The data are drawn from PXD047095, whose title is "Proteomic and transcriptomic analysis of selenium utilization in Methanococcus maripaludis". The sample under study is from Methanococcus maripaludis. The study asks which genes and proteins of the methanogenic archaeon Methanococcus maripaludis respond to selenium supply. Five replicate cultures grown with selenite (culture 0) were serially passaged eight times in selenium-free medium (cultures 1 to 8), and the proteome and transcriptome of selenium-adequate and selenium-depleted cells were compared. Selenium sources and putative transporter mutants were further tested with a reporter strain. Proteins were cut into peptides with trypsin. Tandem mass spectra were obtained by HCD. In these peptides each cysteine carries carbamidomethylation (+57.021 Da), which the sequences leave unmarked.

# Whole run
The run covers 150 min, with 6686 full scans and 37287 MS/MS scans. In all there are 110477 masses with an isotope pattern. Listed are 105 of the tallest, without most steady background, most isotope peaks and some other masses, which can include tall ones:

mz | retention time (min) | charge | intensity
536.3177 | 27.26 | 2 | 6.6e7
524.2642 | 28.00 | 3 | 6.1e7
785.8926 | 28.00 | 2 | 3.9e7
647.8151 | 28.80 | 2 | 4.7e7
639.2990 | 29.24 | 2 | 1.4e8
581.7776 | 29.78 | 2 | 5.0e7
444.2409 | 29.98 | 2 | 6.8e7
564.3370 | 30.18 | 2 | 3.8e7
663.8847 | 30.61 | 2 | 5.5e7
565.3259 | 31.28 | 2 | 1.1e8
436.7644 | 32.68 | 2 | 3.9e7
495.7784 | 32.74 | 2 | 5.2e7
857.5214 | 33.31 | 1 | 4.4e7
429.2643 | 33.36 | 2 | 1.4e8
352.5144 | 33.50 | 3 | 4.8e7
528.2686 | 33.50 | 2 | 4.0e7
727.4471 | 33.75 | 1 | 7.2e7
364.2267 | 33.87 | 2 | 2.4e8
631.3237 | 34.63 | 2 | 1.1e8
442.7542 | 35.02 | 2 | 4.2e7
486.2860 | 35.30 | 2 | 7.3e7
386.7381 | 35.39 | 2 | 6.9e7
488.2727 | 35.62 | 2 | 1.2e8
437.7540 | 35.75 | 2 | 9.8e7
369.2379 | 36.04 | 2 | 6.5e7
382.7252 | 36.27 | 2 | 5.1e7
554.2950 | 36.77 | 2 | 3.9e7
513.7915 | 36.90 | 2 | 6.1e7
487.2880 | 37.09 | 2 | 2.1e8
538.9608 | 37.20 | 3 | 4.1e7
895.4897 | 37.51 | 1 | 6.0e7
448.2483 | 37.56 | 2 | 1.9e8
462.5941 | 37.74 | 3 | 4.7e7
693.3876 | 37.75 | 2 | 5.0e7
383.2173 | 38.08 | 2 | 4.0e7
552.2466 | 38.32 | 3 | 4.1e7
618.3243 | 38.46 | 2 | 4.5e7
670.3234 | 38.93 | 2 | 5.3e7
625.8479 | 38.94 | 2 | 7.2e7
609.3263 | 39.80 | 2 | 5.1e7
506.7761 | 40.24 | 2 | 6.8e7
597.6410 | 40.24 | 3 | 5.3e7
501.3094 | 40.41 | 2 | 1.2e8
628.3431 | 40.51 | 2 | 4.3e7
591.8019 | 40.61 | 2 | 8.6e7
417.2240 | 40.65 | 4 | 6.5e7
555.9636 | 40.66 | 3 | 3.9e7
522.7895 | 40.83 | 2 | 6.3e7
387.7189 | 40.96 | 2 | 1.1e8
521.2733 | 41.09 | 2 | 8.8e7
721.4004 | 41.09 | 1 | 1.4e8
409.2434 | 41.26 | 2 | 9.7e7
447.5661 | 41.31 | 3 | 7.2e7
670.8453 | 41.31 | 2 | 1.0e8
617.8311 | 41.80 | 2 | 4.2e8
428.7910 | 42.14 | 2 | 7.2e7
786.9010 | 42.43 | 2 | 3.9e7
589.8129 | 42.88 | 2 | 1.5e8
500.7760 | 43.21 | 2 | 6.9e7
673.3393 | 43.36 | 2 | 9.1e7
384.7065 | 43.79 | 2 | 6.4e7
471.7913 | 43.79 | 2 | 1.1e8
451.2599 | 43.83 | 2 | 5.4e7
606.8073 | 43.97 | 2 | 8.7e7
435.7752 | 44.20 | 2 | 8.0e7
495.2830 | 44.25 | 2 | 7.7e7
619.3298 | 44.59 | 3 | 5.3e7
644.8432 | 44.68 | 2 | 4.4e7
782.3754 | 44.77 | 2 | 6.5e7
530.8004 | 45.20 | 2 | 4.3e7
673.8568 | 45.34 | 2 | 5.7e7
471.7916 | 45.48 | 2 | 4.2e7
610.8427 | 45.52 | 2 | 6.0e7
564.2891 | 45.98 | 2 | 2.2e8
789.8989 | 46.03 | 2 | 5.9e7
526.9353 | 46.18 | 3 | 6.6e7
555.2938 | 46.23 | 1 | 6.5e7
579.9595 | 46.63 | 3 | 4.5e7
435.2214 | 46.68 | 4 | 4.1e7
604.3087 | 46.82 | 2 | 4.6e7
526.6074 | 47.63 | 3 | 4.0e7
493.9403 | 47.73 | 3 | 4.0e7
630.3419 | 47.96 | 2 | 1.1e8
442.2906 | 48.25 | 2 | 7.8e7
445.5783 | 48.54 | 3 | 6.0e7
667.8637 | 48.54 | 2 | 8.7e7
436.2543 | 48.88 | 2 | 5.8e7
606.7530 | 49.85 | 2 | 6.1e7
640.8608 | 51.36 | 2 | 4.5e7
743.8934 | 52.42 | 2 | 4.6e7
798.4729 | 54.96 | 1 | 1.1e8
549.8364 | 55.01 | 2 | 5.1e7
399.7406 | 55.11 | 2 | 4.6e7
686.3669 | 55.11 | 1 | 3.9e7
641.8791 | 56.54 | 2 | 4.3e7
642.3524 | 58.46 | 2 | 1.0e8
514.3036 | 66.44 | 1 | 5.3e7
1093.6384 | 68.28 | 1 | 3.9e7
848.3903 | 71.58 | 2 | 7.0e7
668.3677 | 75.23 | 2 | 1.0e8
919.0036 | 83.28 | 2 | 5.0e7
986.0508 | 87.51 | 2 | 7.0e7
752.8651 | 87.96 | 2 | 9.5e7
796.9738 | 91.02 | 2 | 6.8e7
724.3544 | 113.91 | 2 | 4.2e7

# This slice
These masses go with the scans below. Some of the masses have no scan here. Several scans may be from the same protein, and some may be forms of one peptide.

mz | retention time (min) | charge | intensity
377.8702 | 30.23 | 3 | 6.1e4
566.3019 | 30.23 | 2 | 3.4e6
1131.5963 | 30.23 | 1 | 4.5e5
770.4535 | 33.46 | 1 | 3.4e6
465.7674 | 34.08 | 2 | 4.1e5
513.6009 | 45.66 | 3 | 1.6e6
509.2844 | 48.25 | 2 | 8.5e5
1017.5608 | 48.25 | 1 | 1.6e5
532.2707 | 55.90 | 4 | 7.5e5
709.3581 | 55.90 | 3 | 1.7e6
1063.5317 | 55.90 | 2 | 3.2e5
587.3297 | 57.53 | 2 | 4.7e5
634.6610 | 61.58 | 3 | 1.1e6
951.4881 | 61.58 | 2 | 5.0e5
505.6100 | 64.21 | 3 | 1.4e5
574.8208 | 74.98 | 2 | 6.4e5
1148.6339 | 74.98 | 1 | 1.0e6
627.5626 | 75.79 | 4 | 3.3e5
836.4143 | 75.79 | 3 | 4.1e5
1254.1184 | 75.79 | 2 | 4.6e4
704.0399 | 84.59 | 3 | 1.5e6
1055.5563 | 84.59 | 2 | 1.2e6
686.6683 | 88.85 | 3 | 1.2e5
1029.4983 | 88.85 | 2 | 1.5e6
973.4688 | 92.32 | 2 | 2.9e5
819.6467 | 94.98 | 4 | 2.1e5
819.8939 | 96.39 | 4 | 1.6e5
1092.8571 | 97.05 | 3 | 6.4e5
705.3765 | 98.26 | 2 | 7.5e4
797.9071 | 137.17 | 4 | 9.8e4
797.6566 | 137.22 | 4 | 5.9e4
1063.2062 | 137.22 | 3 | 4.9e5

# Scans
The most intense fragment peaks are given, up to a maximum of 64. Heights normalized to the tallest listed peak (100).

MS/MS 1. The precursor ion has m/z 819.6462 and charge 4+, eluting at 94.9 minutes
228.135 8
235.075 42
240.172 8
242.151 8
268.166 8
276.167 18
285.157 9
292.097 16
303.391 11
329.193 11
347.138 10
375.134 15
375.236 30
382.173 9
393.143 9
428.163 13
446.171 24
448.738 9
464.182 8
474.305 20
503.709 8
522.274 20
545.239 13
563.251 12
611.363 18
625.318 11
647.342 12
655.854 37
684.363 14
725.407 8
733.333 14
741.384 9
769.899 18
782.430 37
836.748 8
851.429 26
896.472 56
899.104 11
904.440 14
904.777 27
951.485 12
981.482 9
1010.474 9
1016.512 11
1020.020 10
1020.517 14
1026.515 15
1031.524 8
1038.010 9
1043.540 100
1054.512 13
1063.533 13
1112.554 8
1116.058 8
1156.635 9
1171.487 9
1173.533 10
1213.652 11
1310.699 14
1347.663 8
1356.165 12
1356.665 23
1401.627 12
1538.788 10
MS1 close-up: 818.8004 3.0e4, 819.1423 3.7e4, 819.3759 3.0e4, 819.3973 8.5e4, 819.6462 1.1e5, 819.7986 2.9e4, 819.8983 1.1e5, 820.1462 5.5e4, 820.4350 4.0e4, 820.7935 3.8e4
Match: SM(+15.99)GTAVGFSFFSHSIYGGGGPGIFNGNHVVTR isolated at M+2
Match probability: 0.99
Not ruled out: none
Source protein: Methyl-coenzyme M reductase subunit beta (HNP88_001639, A0A7J9NPS6)
Assigned peaks: 228.135: internal-AVG; 235.075: b2; 268.166: internal-PGI; 276.167: y2; 292.097: b3; 375.134: b4-H2O; 375.236: y3; 393.143: b4; 446.171: b5-H2O; 448.738: y8^2; 464.182: b5; 474.305: y4; 522.274: y9^2; 545.239: b6-H2O; 563.251: b6; 611.363: y5; 647.342: y12-NH3^2; 655.854: y12^2; 684.363: y13^2; 725.407: y6; 741.384: y15^2; 769.899: y16^2; 782.430: y7; 851.429: y17^2; 896.472: y8; 904.440: y26^3; 904.777: y26^3+i; 951.485: y19^2; 1020.020: y20^2; 1020.517: y20^2+i; 1026.515: y9-NH3; 1043.540: y9; 1063.533: y21^2; 1156.635: y10; 1213.652: y11; 1310.699: y12; 1356.165: y26^2; 1356.665: y26^2+i; 1538.788: y16

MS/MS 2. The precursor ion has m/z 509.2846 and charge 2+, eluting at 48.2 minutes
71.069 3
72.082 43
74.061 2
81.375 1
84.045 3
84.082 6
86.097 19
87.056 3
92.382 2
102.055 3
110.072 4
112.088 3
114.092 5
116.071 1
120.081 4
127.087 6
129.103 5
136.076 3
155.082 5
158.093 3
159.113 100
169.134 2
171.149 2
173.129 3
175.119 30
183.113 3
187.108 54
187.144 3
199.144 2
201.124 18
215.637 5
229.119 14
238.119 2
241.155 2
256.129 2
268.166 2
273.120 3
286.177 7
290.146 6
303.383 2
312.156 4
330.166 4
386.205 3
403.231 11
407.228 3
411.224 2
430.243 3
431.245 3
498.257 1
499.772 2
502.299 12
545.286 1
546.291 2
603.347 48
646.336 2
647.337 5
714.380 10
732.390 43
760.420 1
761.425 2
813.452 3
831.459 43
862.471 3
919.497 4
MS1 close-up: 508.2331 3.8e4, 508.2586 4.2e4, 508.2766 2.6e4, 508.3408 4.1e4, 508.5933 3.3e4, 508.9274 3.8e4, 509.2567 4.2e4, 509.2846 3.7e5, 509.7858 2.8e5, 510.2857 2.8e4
Match: SVVETVIDR
Match probability: 0.99
Not ruled out: none
Source protein: Methyl-coenzyme M reductase subunit beta (HNP88_001639, A0A7J9NPS6)
Assigned peaks: 72.082: Imm-V; 74.061: Imm-T; 84.045: Imm-E-H2O; 86.097: Imm-L/I; 102.055: Imm-E; 112.088: Imm-R-NH3; 158.093: y1-NH3; 159.113: a2; 171.149: internal-VV-CO; 173.129: internal-TV-CO; 175.119: y1; 183.113: internal-TV-H2O; 187.108: b2; 199.144: internal-VV; 201.124: internal-TV; 229.119: internal-VE; 268.166: b3-H2O; 273.120: y2-NH3; 286.177: b3; 290.146: y2; 312.156: internal-VET-H2O; 330.166: internal-VET; 386.205: y3-NH3; 403.231: y3; 407.228: y7-H2O^2; 498.257: b5-H2O; 502.299: y4; 603.347: y5; 714.380: y6-H2O; 732.390: y6; 813.452: y7-H2O; 831.459: y7

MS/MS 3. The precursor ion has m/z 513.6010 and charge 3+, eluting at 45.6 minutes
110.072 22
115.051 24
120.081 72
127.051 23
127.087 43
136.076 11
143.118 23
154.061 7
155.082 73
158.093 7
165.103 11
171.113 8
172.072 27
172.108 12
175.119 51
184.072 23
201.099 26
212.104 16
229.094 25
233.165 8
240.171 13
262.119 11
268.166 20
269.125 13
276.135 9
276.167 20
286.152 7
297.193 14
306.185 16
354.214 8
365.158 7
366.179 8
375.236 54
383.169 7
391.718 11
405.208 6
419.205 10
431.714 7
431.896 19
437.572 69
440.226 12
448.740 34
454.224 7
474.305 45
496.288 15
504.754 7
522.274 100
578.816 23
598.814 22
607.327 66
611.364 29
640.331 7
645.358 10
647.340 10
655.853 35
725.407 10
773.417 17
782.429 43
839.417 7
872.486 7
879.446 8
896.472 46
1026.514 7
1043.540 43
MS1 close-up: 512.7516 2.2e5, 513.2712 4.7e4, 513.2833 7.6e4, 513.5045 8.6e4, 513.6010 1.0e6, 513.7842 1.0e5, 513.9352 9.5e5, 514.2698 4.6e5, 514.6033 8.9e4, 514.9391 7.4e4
Match: GGGGPGIFNGNHVVTR
Match probability: 0.99
Not ruled out: none
Source protein: Methyl-coenzyme M reductase subunit beta (HNP88_001639, A0A7J9NPS6)
Assigned peaks: 110.072: Imm-H; 115.051: b2; 120.081: Imm-F; 127.087: internal-GP-CO; 143.118: internal-GI-CO; 154.061: b3-H2O; 155.082: internal-GP; 158.093: y1-NH3; 171.113: internal-GI; 172.072: b3; 175.119: y1; 201.099: a4; 212.104: internal-GGP; 229.094: b4; 262.119: internal-FN; 268.166: internal-PGI; 269.125: internal-GGGP; 276.167: y2; 306.185: y5^2; 365.158: b6-H2O; 375.236: y3; 383.169: b6; 391.718: y7^2; 440.226: y8-NH3^2; 448.740: y8^2; 474.305: y4; 522.274: y9^2; 578.816: y10^2; 598.814: y11-NH3^2; 607.327: y11^2; 611.364: y5; 647.340: y12-NH3^2; 655.853: y12^2; 725.407: y6; 782.429: y7; 879.446: y8-NH3; 896.472: y8; 1026.514: y9-NH3; 1043.540: y9

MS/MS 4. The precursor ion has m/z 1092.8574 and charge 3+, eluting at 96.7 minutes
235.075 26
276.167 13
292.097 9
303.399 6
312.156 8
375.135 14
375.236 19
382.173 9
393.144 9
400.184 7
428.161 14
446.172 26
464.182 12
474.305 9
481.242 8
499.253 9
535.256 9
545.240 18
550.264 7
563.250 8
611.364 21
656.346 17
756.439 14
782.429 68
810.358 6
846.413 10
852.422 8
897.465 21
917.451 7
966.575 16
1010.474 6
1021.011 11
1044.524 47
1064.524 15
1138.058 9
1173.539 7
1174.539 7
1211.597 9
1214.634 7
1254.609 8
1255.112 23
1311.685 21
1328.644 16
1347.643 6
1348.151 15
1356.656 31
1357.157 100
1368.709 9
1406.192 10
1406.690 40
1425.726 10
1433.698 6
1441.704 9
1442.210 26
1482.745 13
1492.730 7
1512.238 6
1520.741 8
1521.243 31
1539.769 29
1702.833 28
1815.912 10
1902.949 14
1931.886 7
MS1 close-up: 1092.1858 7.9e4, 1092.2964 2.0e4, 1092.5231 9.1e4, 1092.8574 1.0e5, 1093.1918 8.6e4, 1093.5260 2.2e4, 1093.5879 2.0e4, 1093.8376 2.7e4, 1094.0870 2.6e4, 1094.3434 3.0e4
Match: SM(+15.99)GTAVGFSFFSHSIYGGGGPGIFN(+0.98)GNHVVTR isolated at M+2
Match probability: 0.90
Not ruled out: none
Source protein: Methyl-coenzyme M reductase subunit beta (HNP88_001639, A0A7J9NPS6)
Assigned peaks: 235.075: b2; 276.167: y2; 292.097: b3; 375.135: b4-H2O; 375.236: y3; 393.144: b4; 400.184: b5-CH4SO; 446.172: b5-H2O; 464.182: b5; 474.305: y4; 499.253: b6-CH4SO; 535.256: a6; 545.240: b6-H2O; 563.250: b6; 611.364: y5; 656.346: y12^2; 782.429: y7; 1044.524: y9; 1214.634: y11; 1254.609: y24^2; 1255.112: y24^2+i; 1311.685: y12; 1347.643: y26-H2O^2; 1348.151: y26-NH3^2; 1356.656: y26^2; 1357.157: y26^2+i; 1368.709: y13; 1406.192: y27^2; 1406.690: y27^2+i; 1425.726: y14; 1441.704: y28^2; 1442.210: y28^2+i; 1482.745: y15; 1512.238: y30-NH3^2; 1520.741: y30^2; 1521.243: y30^2+i; 1539.769: y16; 1702.833: y17; 1815.912: y18; 1902.949: y19

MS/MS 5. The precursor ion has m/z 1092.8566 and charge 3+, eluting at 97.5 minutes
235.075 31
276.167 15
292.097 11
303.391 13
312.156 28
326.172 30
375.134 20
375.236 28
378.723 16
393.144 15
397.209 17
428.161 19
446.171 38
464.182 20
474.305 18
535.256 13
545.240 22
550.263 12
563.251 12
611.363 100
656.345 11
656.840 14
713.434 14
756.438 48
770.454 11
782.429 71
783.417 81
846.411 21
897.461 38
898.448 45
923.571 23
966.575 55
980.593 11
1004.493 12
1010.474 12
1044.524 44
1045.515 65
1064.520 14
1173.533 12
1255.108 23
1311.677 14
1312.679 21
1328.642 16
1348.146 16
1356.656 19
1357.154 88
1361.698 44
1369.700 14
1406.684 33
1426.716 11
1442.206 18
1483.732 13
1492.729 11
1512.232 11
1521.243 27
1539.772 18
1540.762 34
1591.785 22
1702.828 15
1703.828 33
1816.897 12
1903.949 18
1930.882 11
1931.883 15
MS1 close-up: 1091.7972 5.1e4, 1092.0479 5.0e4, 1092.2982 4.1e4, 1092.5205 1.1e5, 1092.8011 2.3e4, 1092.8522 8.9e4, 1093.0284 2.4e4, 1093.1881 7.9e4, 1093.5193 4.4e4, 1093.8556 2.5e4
Match: SM(+15.99)GTAVGFSFFSHSIYGGGGPGIFN(+0.98)GNHVVTR isolated at M+2
Match probability: 0.80
Not ruled out: SM(+15.99)GTAVGFSFFSHSIYGGGGPGIFNGN(+0.98)HVVTR isolated at M+2 (0.05)
Source protein: Methyl-coenzyme M reductase subunit beta (HNP88_001639, A0A7J9NPS6)
Assigned peaks under the best match: 235.075: b2; 276.167: y2; 292.097: b3; 375.134: b4-H2O; 375.236: y3; 393.144: b4; 446.171: b5-H2O; 464.182: b5; 474.305: y4; 535.256: a6; 545.240: b6-H2O; 563.251: b6; 611.363: y5; 656.345: y12^2; 782.429: y7; 897.461: y8; 1044.524: y9; 1311.677: y12; 1312.679: y12+i; 1348.146: y26-NH3^2; 1356.656: y26^2; 1357.154: y26^2+i; 1512.232: y30-NH3^2; 1539.772: y16; 1540.762: y16+i; 1702.828: y17; 1703.828: y17+i

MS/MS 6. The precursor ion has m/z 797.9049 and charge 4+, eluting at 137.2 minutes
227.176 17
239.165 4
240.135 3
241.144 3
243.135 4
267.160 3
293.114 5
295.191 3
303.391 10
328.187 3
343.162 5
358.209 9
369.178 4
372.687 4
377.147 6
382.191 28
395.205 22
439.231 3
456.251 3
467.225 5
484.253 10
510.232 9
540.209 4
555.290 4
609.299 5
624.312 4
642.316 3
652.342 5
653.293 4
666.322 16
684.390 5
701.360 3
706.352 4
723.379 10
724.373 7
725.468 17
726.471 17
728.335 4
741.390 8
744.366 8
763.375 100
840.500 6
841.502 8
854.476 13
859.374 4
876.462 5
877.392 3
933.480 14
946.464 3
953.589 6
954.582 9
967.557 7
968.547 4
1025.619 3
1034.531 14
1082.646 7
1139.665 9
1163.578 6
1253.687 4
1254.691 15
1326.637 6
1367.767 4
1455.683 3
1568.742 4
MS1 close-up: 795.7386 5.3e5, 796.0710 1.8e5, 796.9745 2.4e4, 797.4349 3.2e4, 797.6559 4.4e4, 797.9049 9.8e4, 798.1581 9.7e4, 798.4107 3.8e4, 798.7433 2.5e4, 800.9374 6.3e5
Match: AAQNVASVILYFN(+0.98)DILEYETGLPGVDYGR
Match probability: 0.45
Not ruled out: AAQNVASVILYFNDILEYETGLPGVDYGR isolated at M+1 (0.45)
Either deamidation, or the instrument picked a heavier isotope.
Source protein: Methyl-coenzyme M reductase subunit beta (HNP88_001639, A0A7J9NPS6)
Assigned peaks under the best match: 227.176: internal-IL; 243.135: internal-LE; 293.114: internal-EY; 369.178: internal-PGVD; 382.191: y7^2; 395.205: y3; 467.225: b5-NH3; 484.253: b5; 510.232: y4; 555.290: b6; 609.299: y5; 624.312: b7-H2O; 642.316: b7; 666.322: y6; 723.379: b8-H2O; 741.390: b8; 763.375: y7; 854.476: b9; 876.462: y8; 933.480: y9; 967.557: b10; 1034.531: y10; 1163.578: y11; 1326.637: y12; 1455.683: y13

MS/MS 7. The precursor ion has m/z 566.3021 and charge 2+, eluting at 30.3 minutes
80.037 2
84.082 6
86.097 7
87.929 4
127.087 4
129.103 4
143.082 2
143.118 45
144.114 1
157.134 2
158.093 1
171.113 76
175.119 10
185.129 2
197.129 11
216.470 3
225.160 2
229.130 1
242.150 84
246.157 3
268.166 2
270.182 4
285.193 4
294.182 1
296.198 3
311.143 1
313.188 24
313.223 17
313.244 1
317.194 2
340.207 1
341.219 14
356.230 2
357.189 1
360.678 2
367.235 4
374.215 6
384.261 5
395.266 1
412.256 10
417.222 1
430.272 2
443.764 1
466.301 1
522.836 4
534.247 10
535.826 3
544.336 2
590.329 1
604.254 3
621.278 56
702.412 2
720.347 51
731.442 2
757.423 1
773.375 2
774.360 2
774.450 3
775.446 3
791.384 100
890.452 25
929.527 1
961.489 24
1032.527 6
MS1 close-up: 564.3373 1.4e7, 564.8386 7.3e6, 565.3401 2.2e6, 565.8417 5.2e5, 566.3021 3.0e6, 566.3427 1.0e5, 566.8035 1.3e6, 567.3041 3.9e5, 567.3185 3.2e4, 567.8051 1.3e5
Match: VAAVAVSCGAAR
Match probability: 0.99
Not ruled out: none
Source protein: Methyl-coenzyme M reductase subunit beta (HNP88_001639, A0A7J9NPS6)
Assigned peaks: 143.082: internal-AA; 143.118: a2; 158.093: y1-NH3; 171.113: b2; 175.119: y1; 229.130: y2-NH3; 242.150: b3; 246.157: y2; 270.182: internal-VAV; 311.143: y6^2; 313.188: internal-AAVA; 313.223: a4; 317.194: y3; 341.219: b4; 357.189: y4-NH3; 360.678: y7^2; 374.215: y4; 384.261: a5; 412.256: b5; 534.247: y5; 604.254: y6-NH3; 621.278: y6; 720.347: y7; 773.375: y8-H2O; 774.360: y8-NH3; 791.384: y8; 890.452: y9; 961.489: y10; 1032.527: y11

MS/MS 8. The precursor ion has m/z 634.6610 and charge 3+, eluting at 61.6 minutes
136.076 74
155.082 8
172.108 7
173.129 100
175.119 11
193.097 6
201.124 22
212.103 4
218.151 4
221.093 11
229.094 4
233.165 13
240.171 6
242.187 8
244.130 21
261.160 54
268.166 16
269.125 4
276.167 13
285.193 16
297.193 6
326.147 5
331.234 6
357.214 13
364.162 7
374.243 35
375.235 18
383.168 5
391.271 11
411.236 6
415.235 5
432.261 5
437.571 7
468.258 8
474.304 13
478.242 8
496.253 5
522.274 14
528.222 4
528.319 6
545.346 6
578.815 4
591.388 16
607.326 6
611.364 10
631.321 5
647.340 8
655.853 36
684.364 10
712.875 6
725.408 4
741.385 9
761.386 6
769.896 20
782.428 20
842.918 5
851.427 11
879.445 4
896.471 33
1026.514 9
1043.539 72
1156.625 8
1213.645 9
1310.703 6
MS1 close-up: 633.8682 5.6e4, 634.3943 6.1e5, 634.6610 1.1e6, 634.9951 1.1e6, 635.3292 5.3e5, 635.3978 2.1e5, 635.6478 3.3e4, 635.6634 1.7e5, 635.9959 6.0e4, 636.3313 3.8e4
Relative to scan 3, the neutral mass is about 363.18 Da heavier. Recurring here: scan 3's y6, y7, y8, y9, y9^2, y10^2, y11^2 and y12^2.
Match: SIYGGGGPGIFNGNHVVTR
Match probability: 0.99
Not ruled out: none
Source protein: Methyl-coenzyme M reductase subunit beta (HNP88_001639, A0A7J9NPS6)
Assigned peaks: 136.076: Imm-Y; 155.082: internal-GP; 173.129: a2; 175.119: y1; 193.097: internal-YG-CO; 201.124: b2; 212.103: internal-GGP; 221.093: internal-YG; 229.094: internal-GGGG; 233.165: internal-IF-CO; 261.160: internal-IF; 268.166: internal-PGI; 269.125: internal-GGGP; 276.167: y2; 375.235: y3; 415.235: internal-PGIF; 474.304: y4; 522.274: y9^2; 578.815: y10^2; 607.326: y11^2; 611.364: y5; 647.340: y12-NH3^2; 655.853: y12^2; 684.364: y13^2; 712.875: y14^2; 725.408: y6; 741.385: y15^2; 761.386: y16-NH3^2; 769.896: y16^2; 782.428: y7; 842.918: y17-NH3^2; 851.427: y17^2; 879.445: y8-NH3; 896.471: y8; 1026.514: y9-NH3; 1043.539: y9; 1156.625: y10; 1213.645: y11; 1310.703: y12

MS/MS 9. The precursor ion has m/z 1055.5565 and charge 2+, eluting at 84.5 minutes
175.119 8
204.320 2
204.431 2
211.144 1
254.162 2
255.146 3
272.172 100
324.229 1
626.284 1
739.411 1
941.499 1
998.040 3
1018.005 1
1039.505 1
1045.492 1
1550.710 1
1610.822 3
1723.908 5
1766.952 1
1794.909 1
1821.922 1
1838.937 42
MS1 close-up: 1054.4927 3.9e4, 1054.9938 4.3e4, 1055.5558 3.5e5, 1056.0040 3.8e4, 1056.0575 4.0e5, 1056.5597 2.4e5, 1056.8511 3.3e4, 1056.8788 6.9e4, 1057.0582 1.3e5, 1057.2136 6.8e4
Match: DIPSACLITETVGLRPDPR
Match probability: 0.90
Not ruled out: none
Source protein: PAC2 family protein (HNP94_000821, A0A2L1C9C0)
Assigned peaks: 175.119: y1; 211.144: internal-IP; 254.162: y2-H2O; 255.146: y2-NH3; 272.172: y2; 941.499: y17^2; 998.040: y18^2; 1723.908: b16; 1821.922: b17-NH3; 1838.937: b17

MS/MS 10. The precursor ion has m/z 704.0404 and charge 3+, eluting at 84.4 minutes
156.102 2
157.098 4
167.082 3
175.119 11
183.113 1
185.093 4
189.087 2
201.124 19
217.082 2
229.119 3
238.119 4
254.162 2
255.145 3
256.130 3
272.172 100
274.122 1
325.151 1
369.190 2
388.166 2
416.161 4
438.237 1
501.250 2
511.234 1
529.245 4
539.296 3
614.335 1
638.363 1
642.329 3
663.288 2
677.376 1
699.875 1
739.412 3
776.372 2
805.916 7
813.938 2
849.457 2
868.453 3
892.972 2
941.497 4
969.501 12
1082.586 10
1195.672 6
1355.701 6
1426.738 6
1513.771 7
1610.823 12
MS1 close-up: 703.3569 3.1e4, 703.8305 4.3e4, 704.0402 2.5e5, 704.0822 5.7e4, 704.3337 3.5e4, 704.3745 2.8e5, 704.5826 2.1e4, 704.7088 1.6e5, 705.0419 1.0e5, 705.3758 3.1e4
Same neutral mass as scan 9, at another charge and at about the same time. Shared peaks include scan 9's y1, y2 and y17^2.
Match: DIPSACLITETVGLRPDPR
Match probability: 0.90
Not ruled out: none
Source protein: PAC2 family protein (HNP94_000821, A0A2L1C9C0)
Assigned peaks: 157.098: internal-VG; 167.082: internal-PS-H2O; 175.119: y1; 185.093: internal-PS; 201.124: a2; 229.119: b2; 238.119: internal-PSA-H2O; 254.162: y2-H2O; 255.145: y2-NH3; 256.130: internal-PSA; 272.172: y2; 274.122: internal-CL; 369.190: y3-H2O; 416.161: internal-PSAC; 529.245: internal-PSACL; 642.329: internal-PSACLI; 677.376: y12^2; 813.938: b15^2; 849.457: y15^2; 892.972: y16^2; 941.497: y17^2

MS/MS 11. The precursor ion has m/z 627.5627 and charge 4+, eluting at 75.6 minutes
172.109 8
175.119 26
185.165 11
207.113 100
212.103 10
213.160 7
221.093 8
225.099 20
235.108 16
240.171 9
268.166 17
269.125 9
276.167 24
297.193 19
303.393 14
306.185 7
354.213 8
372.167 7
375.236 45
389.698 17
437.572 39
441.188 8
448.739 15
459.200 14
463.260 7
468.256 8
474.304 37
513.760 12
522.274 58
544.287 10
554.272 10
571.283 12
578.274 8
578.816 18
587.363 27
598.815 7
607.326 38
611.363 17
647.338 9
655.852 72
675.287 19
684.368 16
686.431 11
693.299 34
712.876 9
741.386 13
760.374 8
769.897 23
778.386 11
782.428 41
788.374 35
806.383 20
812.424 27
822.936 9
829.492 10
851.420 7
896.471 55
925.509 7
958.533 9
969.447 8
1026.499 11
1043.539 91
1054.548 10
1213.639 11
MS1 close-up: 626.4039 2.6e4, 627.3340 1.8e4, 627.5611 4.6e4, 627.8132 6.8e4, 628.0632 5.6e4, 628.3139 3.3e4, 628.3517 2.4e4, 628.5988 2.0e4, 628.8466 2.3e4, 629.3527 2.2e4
Against scan 8, the neutral mass is about 605.26 Da heavier. Shared peaks include that scan's y11, y11^2, y12^2, y13^2, y14^2, y15^2, y16^2 and y17^2. Moved by the same mass: that scan's b2 to 806.383 (b7 here).
Match: SFFSHSIYGGGGPGIFNGNHVVTR
Match probability: 0.99
Not ruled out: none
Source protein: Methyl-coenzyme M reductase subunit beta (HNP88_001639, A0A7J9NPS6)
Assigned peaks: 175.119: y1; 207.113: a2; 212.103: internal-GGP; 221.093: internal-YG; 225.099: internal-SH; 235.108: b2; 268.166: internal-PGI; 269.125: internal-GGGP; 276.167: y2; 306.185: y5^2; 372.167: internal-FSH; 375.236: y3; 437.572: y12^3; 448.739: y8^2; 459.200: internal-FSHS; 474.304: y4; 513.760: y9-NH3^2; 522.274: y9^2; 578.816: y10^2; 598.815: y11-NH3^2; 607.326: y11^2; 611.363: y5; 647.338: y12-NH3^2; 655.852: y12^2; 675.287: b6-H2O; 684.368: y13^2; 693.299: b6; 712.876: y14^2; 741.386: y15^2; 769.897: y16^2; 778.386: a7; 782.428: y7; 788.374: b7-H2O; 806.383: b7; 851.420: y17^2; 896.471: y8; 969.447: b8; 1043.539: y9; 1213.639: y11

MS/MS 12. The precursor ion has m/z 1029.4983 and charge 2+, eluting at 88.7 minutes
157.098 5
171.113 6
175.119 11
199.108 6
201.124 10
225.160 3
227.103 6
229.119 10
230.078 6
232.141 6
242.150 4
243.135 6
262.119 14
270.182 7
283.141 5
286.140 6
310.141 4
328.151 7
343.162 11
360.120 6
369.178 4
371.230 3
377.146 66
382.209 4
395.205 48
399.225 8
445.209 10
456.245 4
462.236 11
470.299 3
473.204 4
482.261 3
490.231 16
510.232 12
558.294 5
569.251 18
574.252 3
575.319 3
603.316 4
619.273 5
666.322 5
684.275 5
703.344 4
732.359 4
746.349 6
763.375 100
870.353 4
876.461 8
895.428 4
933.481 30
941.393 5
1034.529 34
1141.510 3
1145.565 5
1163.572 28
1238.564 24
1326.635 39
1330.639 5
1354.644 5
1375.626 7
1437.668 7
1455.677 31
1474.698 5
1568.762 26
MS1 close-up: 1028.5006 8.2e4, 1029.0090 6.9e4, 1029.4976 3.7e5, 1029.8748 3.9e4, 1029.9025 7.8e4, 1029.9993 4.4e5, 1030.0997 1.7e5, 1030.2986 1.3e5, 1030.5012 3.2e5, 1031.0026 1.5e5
Match: FNDILEYETGLPGVDYGR
Match probability: 0.99
Not ruled out: none
Source protein: Methyl-coenzyme M reductase subunit beta (HNP88_001639, A0A7J9NPS6)
Assigned peaks: 157.098: internal-GV; 171.113: internal-GL; 175.119: y1; 201.124: internal-DI-CO; 229.119: internal-DI; 230.078: internal-ND; 232.141: y2; 243.135: internal-LE; 262.119: b2; 343.162: internal-NDI; 360.120: b3-NH3; 369.178: internal-PGVD; 377.146: b3; 395.205: y3; 456.245: internal-NDIL; 462.236: a4; 473.204: b4-NH3; 490.231: b4; 510.232: y4; 575.319: a5; 603.316: b5; 666.322: y6; 732.359: b6; 746.349: y7-NH3; 763.375: y7; 876.461: y8; 895.428: b7; 933.481: y9; 1034.529: y10; 1145.565: y11-H2O; 1163.572: y11; 1326.635: y12; 1437.668: y13-H2O; 1455.677: y13; 1568.762: y14

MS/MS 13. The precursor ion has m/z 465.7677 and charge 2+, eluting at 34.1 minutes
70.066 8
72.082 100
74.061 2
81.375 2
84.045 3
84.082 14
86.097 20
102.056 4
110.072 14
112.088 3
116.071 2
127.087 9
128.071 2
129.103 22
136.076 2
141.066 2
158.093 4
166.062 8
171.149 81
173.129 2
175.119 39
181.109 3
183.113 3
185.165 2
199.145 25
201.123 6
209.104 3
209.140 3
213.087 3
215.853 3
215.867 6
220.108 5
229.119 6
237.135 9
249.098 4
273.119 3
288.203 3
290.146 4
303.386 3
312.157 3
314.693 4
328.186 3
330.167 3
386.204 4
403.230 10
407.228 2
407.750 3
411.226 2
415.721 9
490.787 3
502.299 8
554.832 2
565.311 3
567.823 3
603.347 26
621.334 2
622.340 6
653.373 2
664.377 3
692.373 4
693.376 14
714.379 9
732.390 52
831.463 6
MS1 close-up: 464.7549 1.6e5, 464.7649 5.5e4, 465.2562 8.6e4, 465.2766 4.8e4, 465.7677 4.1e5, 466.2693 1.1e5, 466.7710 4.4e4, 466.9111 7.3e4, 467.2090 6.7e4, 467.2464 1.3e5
Against scan 2, the neutral mass is about 87.03 Da lighter. The peaks in common include scan 2's y1, y2, y3, y4, y5, y6 and y7. Shifted by that mass: that scan's b3 to 199.145 (b2 here).
Match: VVETVIDR
Match probability: 0.99
Not ruled out: none
Source protein: Methyl-coenzyme M reductase subunit beta (HNP88_001639, A0A7J9NPS6)
Assigned peaks: 72.082: Imm-V; 74.061: Imm-T; 84.045: Imm-E-H2O; 86.097: Imm-L/I; 102.056: Imm-E; 112.088: Imm-R-NH3; 158.093: y1-NH3; 171.149: a2; 173.129: internal-TV-CO; 175.119: y1; 183.113: internal-TV-H2O; 199.145: b2; 201.123: internal-TV; 229.119: internal-VE; 273.119: y2-NH3; 290.146: y2; 312.157: internal-VET-H2O; 328.186: b3; 330.167: internal-VET; 386.204: y3-NH3; 403.230: y3; 407.228: y7-H2O^2; 411.226: b4-H2O; 502.299: y4; 603.347: y5; 714.379: y6-H2O; 732.390: y6; 831.463: y7

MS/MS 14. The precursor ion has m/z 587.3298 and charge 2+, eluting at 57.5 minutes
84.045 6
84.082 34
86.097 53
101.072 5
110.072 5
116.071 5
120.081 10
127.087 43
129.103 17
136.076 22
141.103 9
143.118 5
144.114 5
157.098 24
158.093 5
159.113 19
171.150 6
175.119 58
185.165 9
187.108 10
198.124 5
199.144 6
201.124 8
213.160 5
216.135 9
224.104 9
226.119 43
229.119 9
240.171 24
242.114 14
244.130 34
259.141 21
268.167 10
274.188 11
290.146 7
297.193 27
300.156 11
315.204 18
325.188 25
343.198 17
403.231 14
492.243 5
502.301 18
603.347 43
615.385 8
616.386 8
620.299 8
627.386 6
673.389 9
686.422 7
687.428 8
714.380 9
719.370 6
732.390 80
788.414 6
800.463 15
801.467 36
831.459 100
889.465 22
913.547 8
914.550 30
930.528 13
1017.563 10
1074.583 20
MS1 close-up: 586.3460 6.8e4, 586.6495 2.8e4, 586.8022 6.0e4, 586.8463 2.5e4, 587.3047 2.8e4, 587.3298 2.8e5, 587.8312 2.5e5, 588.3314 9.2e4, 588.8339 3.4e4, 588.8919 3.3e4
Against scan 2, the neutral mass is about 156.09 Da heavier. Shared peaks include scan 2's y1, y2, y3, y4, y5, y6 and y7. Shifted by that mass: scan 2's b2 to 343.198 (b4 here).
Match: VGSVVETVIDR
Match probability: 0.99
Not ruled out: none
Source protein: Methyl-coenzyme M reductase subunit beta (HNP88_001639, A0A7J9NPS6)
Assigned peaks: 84.045: Imm-E-H2O; 86.097: Imm-L/I; 129.103: a2; 157.098: b2; 158.093: y1-NH3; 159.113: internal-SV-CO; 171.150: internal-VV-CO; 175.119: y1; 185.165: internal-VI-CO; 187.108: internal-SV; 199.144: internal-VV; 201.124: internal-TV; 213.160: internal-VI; 216.135: a3; 226.119: b3-H2O; 229.119: internal-VE; 244.130: b3; 290.146: y2; 315.204: a4; 325.188: b4-H2O; 343.198: b4; 403.231: y3; 502.301: y4; 603.347: y5; 714.380: y6-H2O; 732.390: y6; 831.459: y7; 930.528: y8; 1017.563: y9; 1074.583: y10

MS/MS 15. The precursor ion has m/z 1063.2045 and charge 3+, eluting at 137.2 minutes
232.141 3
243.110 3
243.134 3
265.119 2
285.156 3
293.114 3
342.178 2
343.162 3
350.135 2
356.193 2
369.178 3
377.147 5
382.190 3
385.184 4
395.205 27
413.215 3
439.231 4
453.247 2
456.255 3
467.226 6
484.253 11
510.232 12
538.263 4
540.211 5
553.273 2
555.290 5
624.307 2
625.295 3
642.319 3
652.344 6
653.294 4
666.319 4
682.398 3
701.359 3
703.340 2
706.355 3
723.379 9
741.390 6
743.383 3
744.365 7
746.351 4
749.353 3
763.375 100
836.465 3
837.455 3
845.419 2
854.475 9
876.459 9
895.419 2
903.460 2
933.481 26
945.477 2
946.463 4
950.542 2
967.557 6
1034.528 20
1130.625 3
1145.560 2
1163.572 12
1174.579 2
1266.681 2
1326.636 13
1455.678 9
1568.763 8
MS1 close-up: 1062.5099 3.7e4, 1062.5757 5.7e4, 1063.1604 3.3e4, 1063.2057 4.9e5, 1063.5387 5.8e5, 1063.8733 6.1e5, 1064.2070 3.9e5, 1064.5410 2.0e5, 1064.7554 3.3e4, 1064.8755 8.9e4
Against scan 12, the neutral mass is about 1129.61 Da heavier. Shared peaks include scan 12's y7, y8, y9, y10, y11, y12, y13 and y14.
Match: AAQNVASVILYFNDILEYETGLPGVDYGR
Match probability: 0.99
Not ruled out: none
Source protein: Methyl-coenzyme M reductase subunit beta (HNP88_001639, A0A7J9NPS6)
Assigned peaks: 232.141: y2; 243.110: internal-QN; 243.134: internal-LE; 265.119: internal-EY-CO; 285.156: internal-NVA; 293.114: internal-EY; 342.178: internal-QNV; 343.162: internal-NDI; 369.178: internal-PGVD; 377.147: internal-FND; 382.190: y7^2; 385.184: b4; 395.205: y3; 413.215: internal-AQNV; 456.255: a5; 467.226: b5-NH3; 484.253: b5; 510.232: y4; 538.263: b6-NH3; 540.211: internal-YFND; 555.290: b6; 624.307: b7-H2O; 625.295: b7-NH3; 642.319: b7; 666.319: y6; 723.379: b8-H2O; 741.390: b8; 746.351: y7-NH3; 763.375: y7; 836.465: b9-H2O; 837.455: b9-NH3; 854.475: b9; 876.459: y8; 933.481: y9; 950.542: b10-NH3; 967.557: b10; 1034.528: y10; 1130.625: b11; 1145.560: y11-H2O; 1163.572: y11; 1326.636: y12; 1455.678: y13; 1568.763: y14

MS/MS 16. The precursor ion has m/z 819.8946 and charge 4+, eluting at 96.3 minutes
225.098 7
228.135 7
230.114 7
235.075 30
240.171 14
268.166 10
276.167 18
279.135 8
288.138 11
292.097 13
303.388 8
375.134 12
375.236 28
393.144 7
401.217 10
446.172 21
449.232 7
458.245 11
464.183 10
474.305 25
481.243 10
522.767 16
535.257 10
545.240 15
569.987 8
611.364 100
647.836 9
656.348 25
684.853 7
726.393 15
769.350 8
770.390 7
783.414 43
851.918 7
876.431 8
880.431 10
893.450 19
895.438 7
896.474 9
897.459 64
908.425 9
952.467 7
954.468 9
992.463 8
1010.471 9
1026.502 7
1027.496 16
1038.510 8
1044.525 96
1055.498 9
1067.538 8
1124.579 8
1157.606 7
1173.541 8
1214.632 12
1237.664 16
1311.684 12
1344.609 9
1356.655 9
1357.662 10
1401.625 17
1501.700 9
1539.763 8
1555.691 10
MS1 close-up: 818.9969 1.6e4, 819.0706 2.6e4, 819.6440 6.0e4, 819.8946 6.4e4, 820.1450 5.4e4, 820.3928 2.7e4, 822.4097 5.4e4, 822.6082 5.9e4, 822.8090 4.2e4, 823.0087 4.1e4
Match: SM(+15.99)GTAVGFSFFSHSIYGGGGPGIFNGN(+0.98)HVVTR isolated at M+2
Match probability: 0.90
Not ruled out: none
Source protein: Methyl-coenzyme M reductase subunit beta (HNP88_001639, A0A7J9NPS6)
Assigned peaks: 225.098: internal-SH; 228.135: internal-AVG; 230.114: internal-GTA; 235.075: b2; 268.166: internal-PGI; 276.167: y2; 292.097: b3; 375.134: b4-H2O; 375.236: y3; 393.144: b4; 446.172: b5-H2O; 449.232: y8^2; 464.183: b5; 474.305: y4; 522.767: y9^2; 545.240: b6-H2O; 611.364: y5; 647.836: y12-NH3^2; 656.348: y12^2; 684.853: y13^2; 726.393: y6; 770.390: y16^2; 783.414: y7; 851.918: y17^2; 880.431: y8-NH3; 897.459: y8; 1027.496: y9-NH3; 1044.525: y9; 1157.606: y10; 1214.632: y11; 1311.684: y12; 1356.655: y26^2; 1539.763: y16

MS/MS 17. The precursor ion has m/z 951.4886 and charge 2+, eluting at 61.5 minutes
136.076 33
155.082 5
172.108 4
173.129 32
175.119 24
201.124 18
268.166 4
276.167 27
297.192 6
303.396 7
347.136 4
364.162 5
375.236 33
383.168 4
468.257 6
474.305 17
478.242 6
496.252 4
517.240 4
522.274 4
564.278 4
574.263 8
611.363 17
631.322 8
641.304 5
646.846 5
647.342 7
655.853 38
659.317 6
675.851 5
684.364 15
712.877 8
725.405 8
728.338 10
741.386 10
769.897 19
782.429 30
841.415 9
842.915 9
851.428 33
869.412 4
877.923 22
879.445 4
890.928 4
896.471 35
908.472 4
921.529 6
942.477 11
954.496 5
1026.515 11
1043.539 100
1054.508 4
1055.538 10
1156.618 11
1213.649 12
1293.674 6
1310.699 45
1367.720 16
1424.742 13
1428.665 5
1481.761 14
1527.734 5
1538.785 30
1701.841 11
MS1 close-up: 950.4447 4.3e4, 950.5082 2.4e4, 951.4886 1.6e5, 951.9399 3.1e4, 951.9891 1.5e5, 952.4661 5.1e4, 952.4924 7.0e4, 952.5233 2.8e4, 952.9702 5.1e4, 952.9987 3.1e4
The same neutral mass as scan 8, in a different charge state and at about the same time. Recurring here: scan 8's y11, y12, y12^2, y13^2, y14^2, y15^2, y16^2 and y17^2.
Match: SIYGGGGPGIFNGNHVVTR
Match probability: 0.99
Not ruled out: none
Source protein: Methyl-coenzyme M reductase subunit beta (HNP88_001639, A0A7J9NPS6)
Assigned peaks: 136.076: Imm-Y; 155.082: internal-GP; 173.129: a2; 175.119: y1; 201.124: b2; 268.166: internal-PGI; 276.167: y2; 375.236: y3; 474.305: y4; 517.240: b6-H2O; 522.274: y9^2; 574.263: b7-H2O; 611.363: y5; 646.846: y12-H2O^2; 647.342: y12-NH3^2; 655.853: y12^2; 675.851: y13-NH3^2; 684.364: y13^2; 712.877: y14^2; 725.405: y6; 728.338: b9-H2O; 741.386: y15^2; 769.897: y16^2; 782.429: y7; 841.415: b10-H2O; 842.915: y17-NH3^2; 851.428: y17^2; 879.445: y8-NH3; 896.471: y8; 942.477: precursor-H2O^2; 1026.515: y9-NH3; 1043.539: y9; 1156.618: y10; 1213.649: y11; 1293.674: y12-NH3; 1310.699: y12; 1367.720: y13; 1424.742: y14; 1428.665: b15; 1481.761: y15; 1527.734: b16; 1538.785: y16; 1701.841: y17

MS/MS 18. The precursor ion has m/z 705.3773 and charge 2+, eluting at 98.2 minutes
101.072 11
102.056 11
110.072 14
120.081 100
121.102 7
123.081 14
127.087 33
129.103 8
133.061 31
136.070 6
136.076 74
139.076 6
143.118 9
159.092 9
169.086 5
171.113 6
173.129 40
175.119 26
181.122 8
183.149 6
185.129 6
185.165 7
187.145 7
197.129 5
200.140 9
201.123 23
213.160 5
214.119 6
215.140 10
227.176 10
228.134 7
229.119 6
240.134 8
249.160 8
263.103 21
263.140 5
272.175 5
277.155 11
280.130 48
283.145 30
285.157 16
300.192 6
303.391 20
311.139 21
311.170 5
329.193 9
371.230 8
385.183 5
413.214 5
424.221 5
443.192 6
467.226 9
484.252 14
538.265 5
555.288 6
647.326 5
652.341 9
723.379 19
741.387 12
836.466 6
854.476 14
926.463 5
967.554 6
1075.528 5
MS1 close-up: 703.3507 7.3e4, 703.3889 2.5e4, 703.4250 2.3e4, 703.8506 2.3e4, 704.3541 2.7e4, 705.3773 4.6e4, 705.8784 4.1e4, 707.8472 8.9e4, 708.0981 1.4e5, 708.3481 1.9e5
Compared with scan 15, this peptide measures about 1777.85 Da lighter. The peaks in common include that scan's b4, b5, b6, b8, b9 and b10.
Match: AAQNVASVILYFN
Match probability: 0.99
Not ruled out: none
Source protein: Methyl-coenzyme M reductase subunit beta (HNP88_001639, A0A7J9NPS6)
Assigned peaks: 101.072: Imm-Q; 120.081: Imm-F; 133.061: y1; 136.076: Imm-Y; 143.118: internal-VA-CO; 171.113: internal-VA; 185.165: internal-VI-CO; 213.160: internal-VI; 214.119: internal-NV; 227.176: internal-IL; 249.160: internal-LY-CO; 263.103: y2-NH3; 277.155: internal-LY; 280.130: y2; 283.145: internal-YF-CO; 285.157: internal-NVA; 300.192: internal-SVI; 311.139: internal-YF; 371.230: internal-ASVI; 385.183: b4; 413.214: internal-AQNV; 424.221: internal-LYF; 443.192: y3; 467.226: b5-NH3; 484.252: b5; 538.265: b6-NH3; 555.288: b6; 652.341: y5-NH3; 723.379: b8-H2O; 741.387: b8; 836.466: b9-H2O; 854.476: b9; 967.554: b10

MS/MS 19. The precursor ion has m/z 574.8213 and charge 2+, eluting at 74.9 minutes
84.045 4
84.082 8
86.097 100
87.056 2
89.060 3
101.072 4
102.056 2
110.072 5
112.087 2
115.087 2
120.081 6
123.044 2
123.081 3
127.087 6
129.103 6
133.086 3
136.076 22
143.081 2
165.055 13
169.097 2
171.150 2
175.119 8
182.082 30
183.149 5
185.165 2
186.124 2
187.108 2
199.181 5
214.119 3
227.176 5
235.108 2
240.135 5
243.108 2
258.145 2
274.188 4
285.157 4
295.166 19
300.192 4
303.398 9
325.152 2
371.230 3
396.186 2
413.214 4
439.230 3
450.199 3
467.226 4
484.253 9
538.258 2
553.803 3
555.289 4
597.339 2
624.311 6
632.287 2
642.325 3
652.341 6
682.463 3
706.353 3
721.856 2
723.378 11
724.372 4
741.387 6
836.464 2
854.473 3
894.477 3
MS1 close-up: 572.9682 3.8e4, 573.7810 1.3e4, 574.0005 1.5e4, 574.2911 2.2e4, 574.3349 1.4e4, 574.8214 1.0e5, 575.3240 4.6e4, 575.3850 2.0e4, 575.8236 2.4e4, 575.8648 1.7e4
Relative to scan 18, this peptide measures about 261.11 Da lighter. The peaks in common include that scan's b5, b6, b8 and b9. Shifted by that mass: scan 18's y3 to 182.082 (y1 here).
Match: AAQNVASVILY
Match probability: 0.99
Not ruled out: none
Source protein: Methyl-coenzyme M reductase subunit beta (HNP88_001639, A0A7J9NPS6)
Assigned peaks: 84.045: Imm-Q-NH3; 86.097: Imm-L/I; 87.056: Imm-N; 101.072: Imm-Q; 115.087: a2; 136.076: Imm-Y; 143.081: b2; 169.097: internal-SV-H2O; 182.082: y1; 186.124: internal-NV-CO; 187.108: internal-SV; 199.181: internal-IL-CO; 214.119: internal-NV; 227.176: internal-IL; 240.135: internal-VAS-H2O; 243.108: internal-QN; 258.145: internal-VAS; 285.157: internal-NVA; 295.166: y2; 300.192: internal-SVI; 371.230: internal-ASVI; 413.214: internal-AQNV; 467.226: b5-NH3; 484.253: b5; 538.258: b6-NH3; 555.289: b6; 624.311: b7-H2O; 642.325: b7; 723.378: b8-H2O; 724.372: b8-NH3; 741.387: b8; 836.464: b9-H2O; 854.473: b9

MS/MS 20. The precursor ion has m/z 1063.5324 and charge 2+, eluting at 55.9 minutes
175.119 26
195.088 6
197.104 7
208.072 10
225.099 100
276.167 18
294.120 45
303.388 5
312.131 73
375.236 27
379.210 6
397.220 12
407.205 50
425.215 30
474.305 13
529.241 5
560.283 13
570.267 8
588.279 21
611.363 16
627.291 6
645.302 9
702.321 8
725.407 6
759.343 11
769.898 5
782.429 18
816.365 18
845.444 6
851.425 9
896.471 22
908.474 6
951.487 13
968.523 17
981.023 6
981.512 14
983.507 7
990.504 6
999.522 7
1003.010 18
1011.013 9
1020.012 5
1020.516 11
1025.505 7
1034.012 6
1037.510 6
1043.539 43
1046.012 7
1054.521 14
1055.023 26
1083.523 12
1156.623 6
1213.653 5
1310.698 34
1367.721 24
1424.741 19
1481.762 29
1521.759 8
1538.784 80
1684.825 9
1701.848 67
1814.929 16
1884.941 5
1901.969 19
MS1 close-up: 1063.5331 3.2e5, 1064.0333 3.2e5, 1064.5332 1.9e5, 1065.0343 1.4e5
Compared with scan 17, this peptide measures about 224.09 Da heavier. The peaks in common include that scan's y12, y13, y14, y15, y16, y16^2, y17 and y17^2. Moved by the same mass: scan 17's b2 to 425.215 (b4 here).
Match: SHSIYGGGGPGIFNGNHVVTR
Match probability: 0.99
Not ruled out: none
Source protein: Methyl-coenzyme M reductase subunit beta (HNP88_001639, A0A7J9NPS6)
Assigned peaks: 175.119: y1; 197.104: a2; 225.099: b2; 276.167: y2; 294.120: b3-H2O; 312.131: b3; 375.236: y3; 397.220: a4; 407.205: b4-H2O; 425.215: b4; 474.305: y4; 560.283: a5; 570.267: b5-H2O; 588.279: b5; 611.363: y5; 627.291: b6-H2O; 645.302: b6; 702.321: b7; 725.407: y6; 759.343: b8; 769.898: y16^2; 782.429: y7; 816.365: b9; 851.425: y17^2; 896.471: y8; 951.487: y19^2; 1011.013: y20-H2O^2; 1020.012: y20^2; 1020.516: y20^2+i; 1043.539: y9; 1054.521: precursor-H2O^2; 1055.023: precursor-NH3^2; 1083.523: b12; 1156.623: y10; 1213.653: y11; 1310.698: y12; 1367.721: y13; 1424.741: y14; 1481.762: y15; 1521.759: y16-NH3; 1538.784: y16; 1684.825: y17-NH3; 1701.848: y17; 1814.929: y18; 1884.941: y19-NH3; 1901.969: y19

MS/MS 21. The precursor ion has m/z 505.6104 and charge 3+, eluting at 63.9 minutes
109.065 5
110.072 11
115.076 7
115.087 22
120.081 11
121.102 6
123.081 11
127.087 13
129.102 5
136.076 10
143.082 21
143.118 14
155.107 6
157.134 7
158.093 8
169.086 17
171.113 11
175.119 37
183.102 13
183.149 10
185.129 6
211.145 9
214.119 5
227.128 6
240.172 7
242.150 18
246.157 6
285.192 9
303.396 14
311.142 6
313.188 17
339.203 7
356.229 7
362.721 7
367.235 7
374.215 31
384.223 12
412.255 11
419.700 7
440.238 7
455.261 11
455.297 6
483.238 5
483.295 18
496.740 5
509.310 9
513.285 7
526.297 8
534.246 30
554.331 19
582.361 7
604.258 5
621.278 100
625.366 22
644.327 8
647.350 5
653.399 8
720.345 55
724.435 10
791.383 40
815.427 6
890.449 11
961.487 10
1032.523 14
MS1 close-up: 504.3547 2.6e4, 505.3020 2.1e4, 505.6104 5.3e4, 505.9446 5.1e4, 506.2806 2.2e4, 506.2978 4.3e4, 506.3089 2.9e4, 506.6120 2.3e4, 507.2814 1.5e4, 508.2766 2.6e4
Compared with scan 7, this peptide measures about 383.22 Da heavier. The peaks in common include that scan's y5, y6, y6^2, y7, y8, y9, y10 and y11. Shifted by that mass: that scan's b2 to 554.331 (b7 here), b3 to 625.366 (b8 here), b4 to 724.435 (b9 here).
Match: AAAGLVAAVAVSCGAAR
Match probability: 0.99
Not ruled out: none
Source protein: Methyl-coenzyme M reductase subunit beta (HNP88_001639, A0A7J9NPS6)
Assigned peaks: 115.087: a2; 143.082: b2; 143.118: internal-GL-CO; 158.093: y1-NH3; 171.113: internal-GL; 175.119: y1; 214.119: b3; 242.150: internal-AGL; 246.157: y2; 311.142: y6^2; 313.188: internal-AAGL; 356.229: a5; 374.215: y4; 384.223: b5; 455.297: a6; 483.295: b6; 534.246: y5; 554.331: b7; 604.258: y6-NH3; 621.278: y6; 625.366: b8; 720.345: y7; 724.435: b9; 791.383: y8; 890.449: y9; 961.487: y10; 1032.523: y11

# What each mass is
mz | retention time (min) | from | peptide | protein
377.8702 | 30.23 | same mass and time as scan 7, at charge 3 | VAAVAVSCGAAR | Methyl-coenzyme M reductase subunit beta (A0A7J9NPS6)
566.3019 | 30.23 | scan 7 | VAAVAVSCGAAR | Methyl-coenzyme M reductase subunit beta (A0A7J9NPS6)
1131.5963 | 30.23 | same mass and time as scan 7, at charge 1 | VAAVAVSCGAAR | Methyl-coenzyme M reductase subunit beta (A0A7J9NPS6)
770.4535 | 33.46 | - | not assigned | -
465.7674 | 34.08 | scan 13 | VVETVIDR | Methyl-coenzyme M reductase subunit beta (A0A7J9NPS6)
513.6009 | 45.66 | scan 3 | GGGGPGIFNGNHVVTR | Methyl-coenzyme M reductase subunit beta (A0A7J9NPS6)
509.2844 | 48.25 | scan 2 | SVVETVIDR | Methyl-coenzyme M reductase subunit beta (A0A7J9NPS6)
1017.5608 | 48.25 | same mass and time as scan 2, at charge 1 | SVVETVIDR | Methyl-coenzyme M reductase subunit beta (A0A7J9NPS6)
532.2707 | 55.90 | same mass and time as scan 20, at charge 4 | SHSIYGGGGPGIFNGNHVVTR | Methyl-coenzyme M reductase subunit beta (A0A7J9NPS6)
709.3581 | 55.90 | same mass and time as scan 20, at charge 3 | SHSIYGGGGPGIFNGNHVVTR | Methyl-coenzyme M reductase subunit beta (A0A7J9NPS6)
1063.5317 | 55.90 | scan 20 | SHSIYGGGGPGIFNGNHVVTR | Methyl-coenzyme M reductase subunit beta (A0A7J9NPS6)
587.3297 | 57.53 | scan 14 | VGSVVETVIDR | Methyl-coenzyme M reductase subunit beta (A0A7J9NPS6)
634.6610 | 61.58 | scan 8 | SIYGGGGPGIFNGNHVVTR | Methyl-coenzyme M reductase subunit beta (A0A7J9NPS6)
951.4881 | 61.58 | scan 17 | SIYGGGGPGIFNGNHVVTR | Methyl-coenzyme M reductase subunit beta (A0A7J9NPS6)
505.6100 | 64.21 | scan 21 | AAAGLVAAVAVSCGAAR | Methyl-coenzyme M reductase subunit beta (A0A7J9NPS6)
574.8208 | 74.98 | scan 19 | AAQNVASVILY | Methyl-coenzyme M reductase subunit beta (A0A7J9NPS6)
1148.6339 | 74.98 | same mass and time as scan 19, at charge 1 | AAQNVASVILY | Methyl-coenzyme M reductase subunit beta (A0A7J9NPS6)
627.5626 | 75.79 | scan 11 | SFFSHSIYGGGGPGIFNGNHVVTR | Methyl-coenzyme M reductase subunit beta (A0A7J9NPS6)
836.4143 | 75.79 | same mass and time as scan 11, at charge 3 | SFFSHSIYGGGGPGIFNGNHVVTR | Methyl-coenzyme M reductase subunit beta (A0A7J9NPS6)
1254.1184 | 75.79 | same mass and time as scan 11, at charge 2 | SFFSHSIYGGGGPGIFNGNHVVTR | Methyl-coenzyme M reductase subunit beta (A0A7J9NPS6)
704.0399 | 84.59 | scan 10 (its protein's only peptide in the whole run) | DIPSACLITETVGLRPDPR | PAC2 family protein (A0A2L1C9C0) (rests on one peptide)
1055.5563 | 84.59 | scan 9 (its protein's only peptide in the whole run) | DIPSACLITETVGLRPDPR | PAC2 family protein (A0A2L1C9C0) (rests on one peptide)
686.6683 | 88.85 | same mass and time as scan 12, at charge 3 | FNDILEYETGLPGVDYGR | Methyl-coenzyme M reductase subunit beta (A0A7J9NPS6)
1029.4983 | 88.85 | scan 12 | FNDILEYETGLPGVDYGR | Methyl-coenzyme M reductase subunit beta (A0A7J9NPS6)
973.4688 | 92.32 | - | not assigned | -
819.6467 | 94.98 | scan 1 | SM(+15.99)GTAVGFSFFSHSIYGGGGPGIFNGNHVVTR isolated at M+2 | Methyl-coenzyme M reductase subunit beta (A0A7J9NPS6)
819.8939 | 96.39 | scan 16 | SM(+15.99)GTAVGFSFFSHSIYGGGGPGIFNGN(+0.98)HVVTR isolated at M+2 | Methyl-coenzyme M reductase subunit beta (A0A7J9NPS6)
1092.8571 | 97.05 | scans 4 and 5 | SM(+15.99)GTAVGFSFFSHSIYGGGGPGIFN(+0.98)GNHVVTR isolated at M+2 | Methyl-coenzyme M reductase subunit beta (A0A7J9NPS6)
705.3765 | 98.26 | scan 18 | AAQNVASVILYFN | Methyl-coenzyme M reductase subunit beta (A0A7J9NPS6)
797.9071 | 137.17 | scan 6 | AAQNVASVILYFN(+0.98)DILEYETGLPGVDYGR (uncertain) | Methyl-coenzyme M reductase subunit beta (A0A7J9NPS6)
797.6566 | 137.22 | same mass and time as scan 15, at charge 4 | AAQNVASVILYFNDILEYETGLPGVDYGR | Methyl-coenzyme M reductase subunit beta (A0A7J9NPS6)
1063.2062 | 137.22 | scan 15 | AAQNVASVILYFNDILEYETGLPGVDYGR | Methyl-coenzyme M reductase subunit beta (A0A7J9NPS6)

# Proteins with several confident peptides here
- Scans 1, 2, 3, 4, 5, 6, 7, 8, 11, 12, 13, 14, 15, 16, 17, 18, 19, 20 and 21: 14 peptides of Methyl-coenzyme M reductase subunit beta (HNP88_001639, A0A7J9NPS6). These scans cover residues 264-274 and 306-383 of its 443 residues.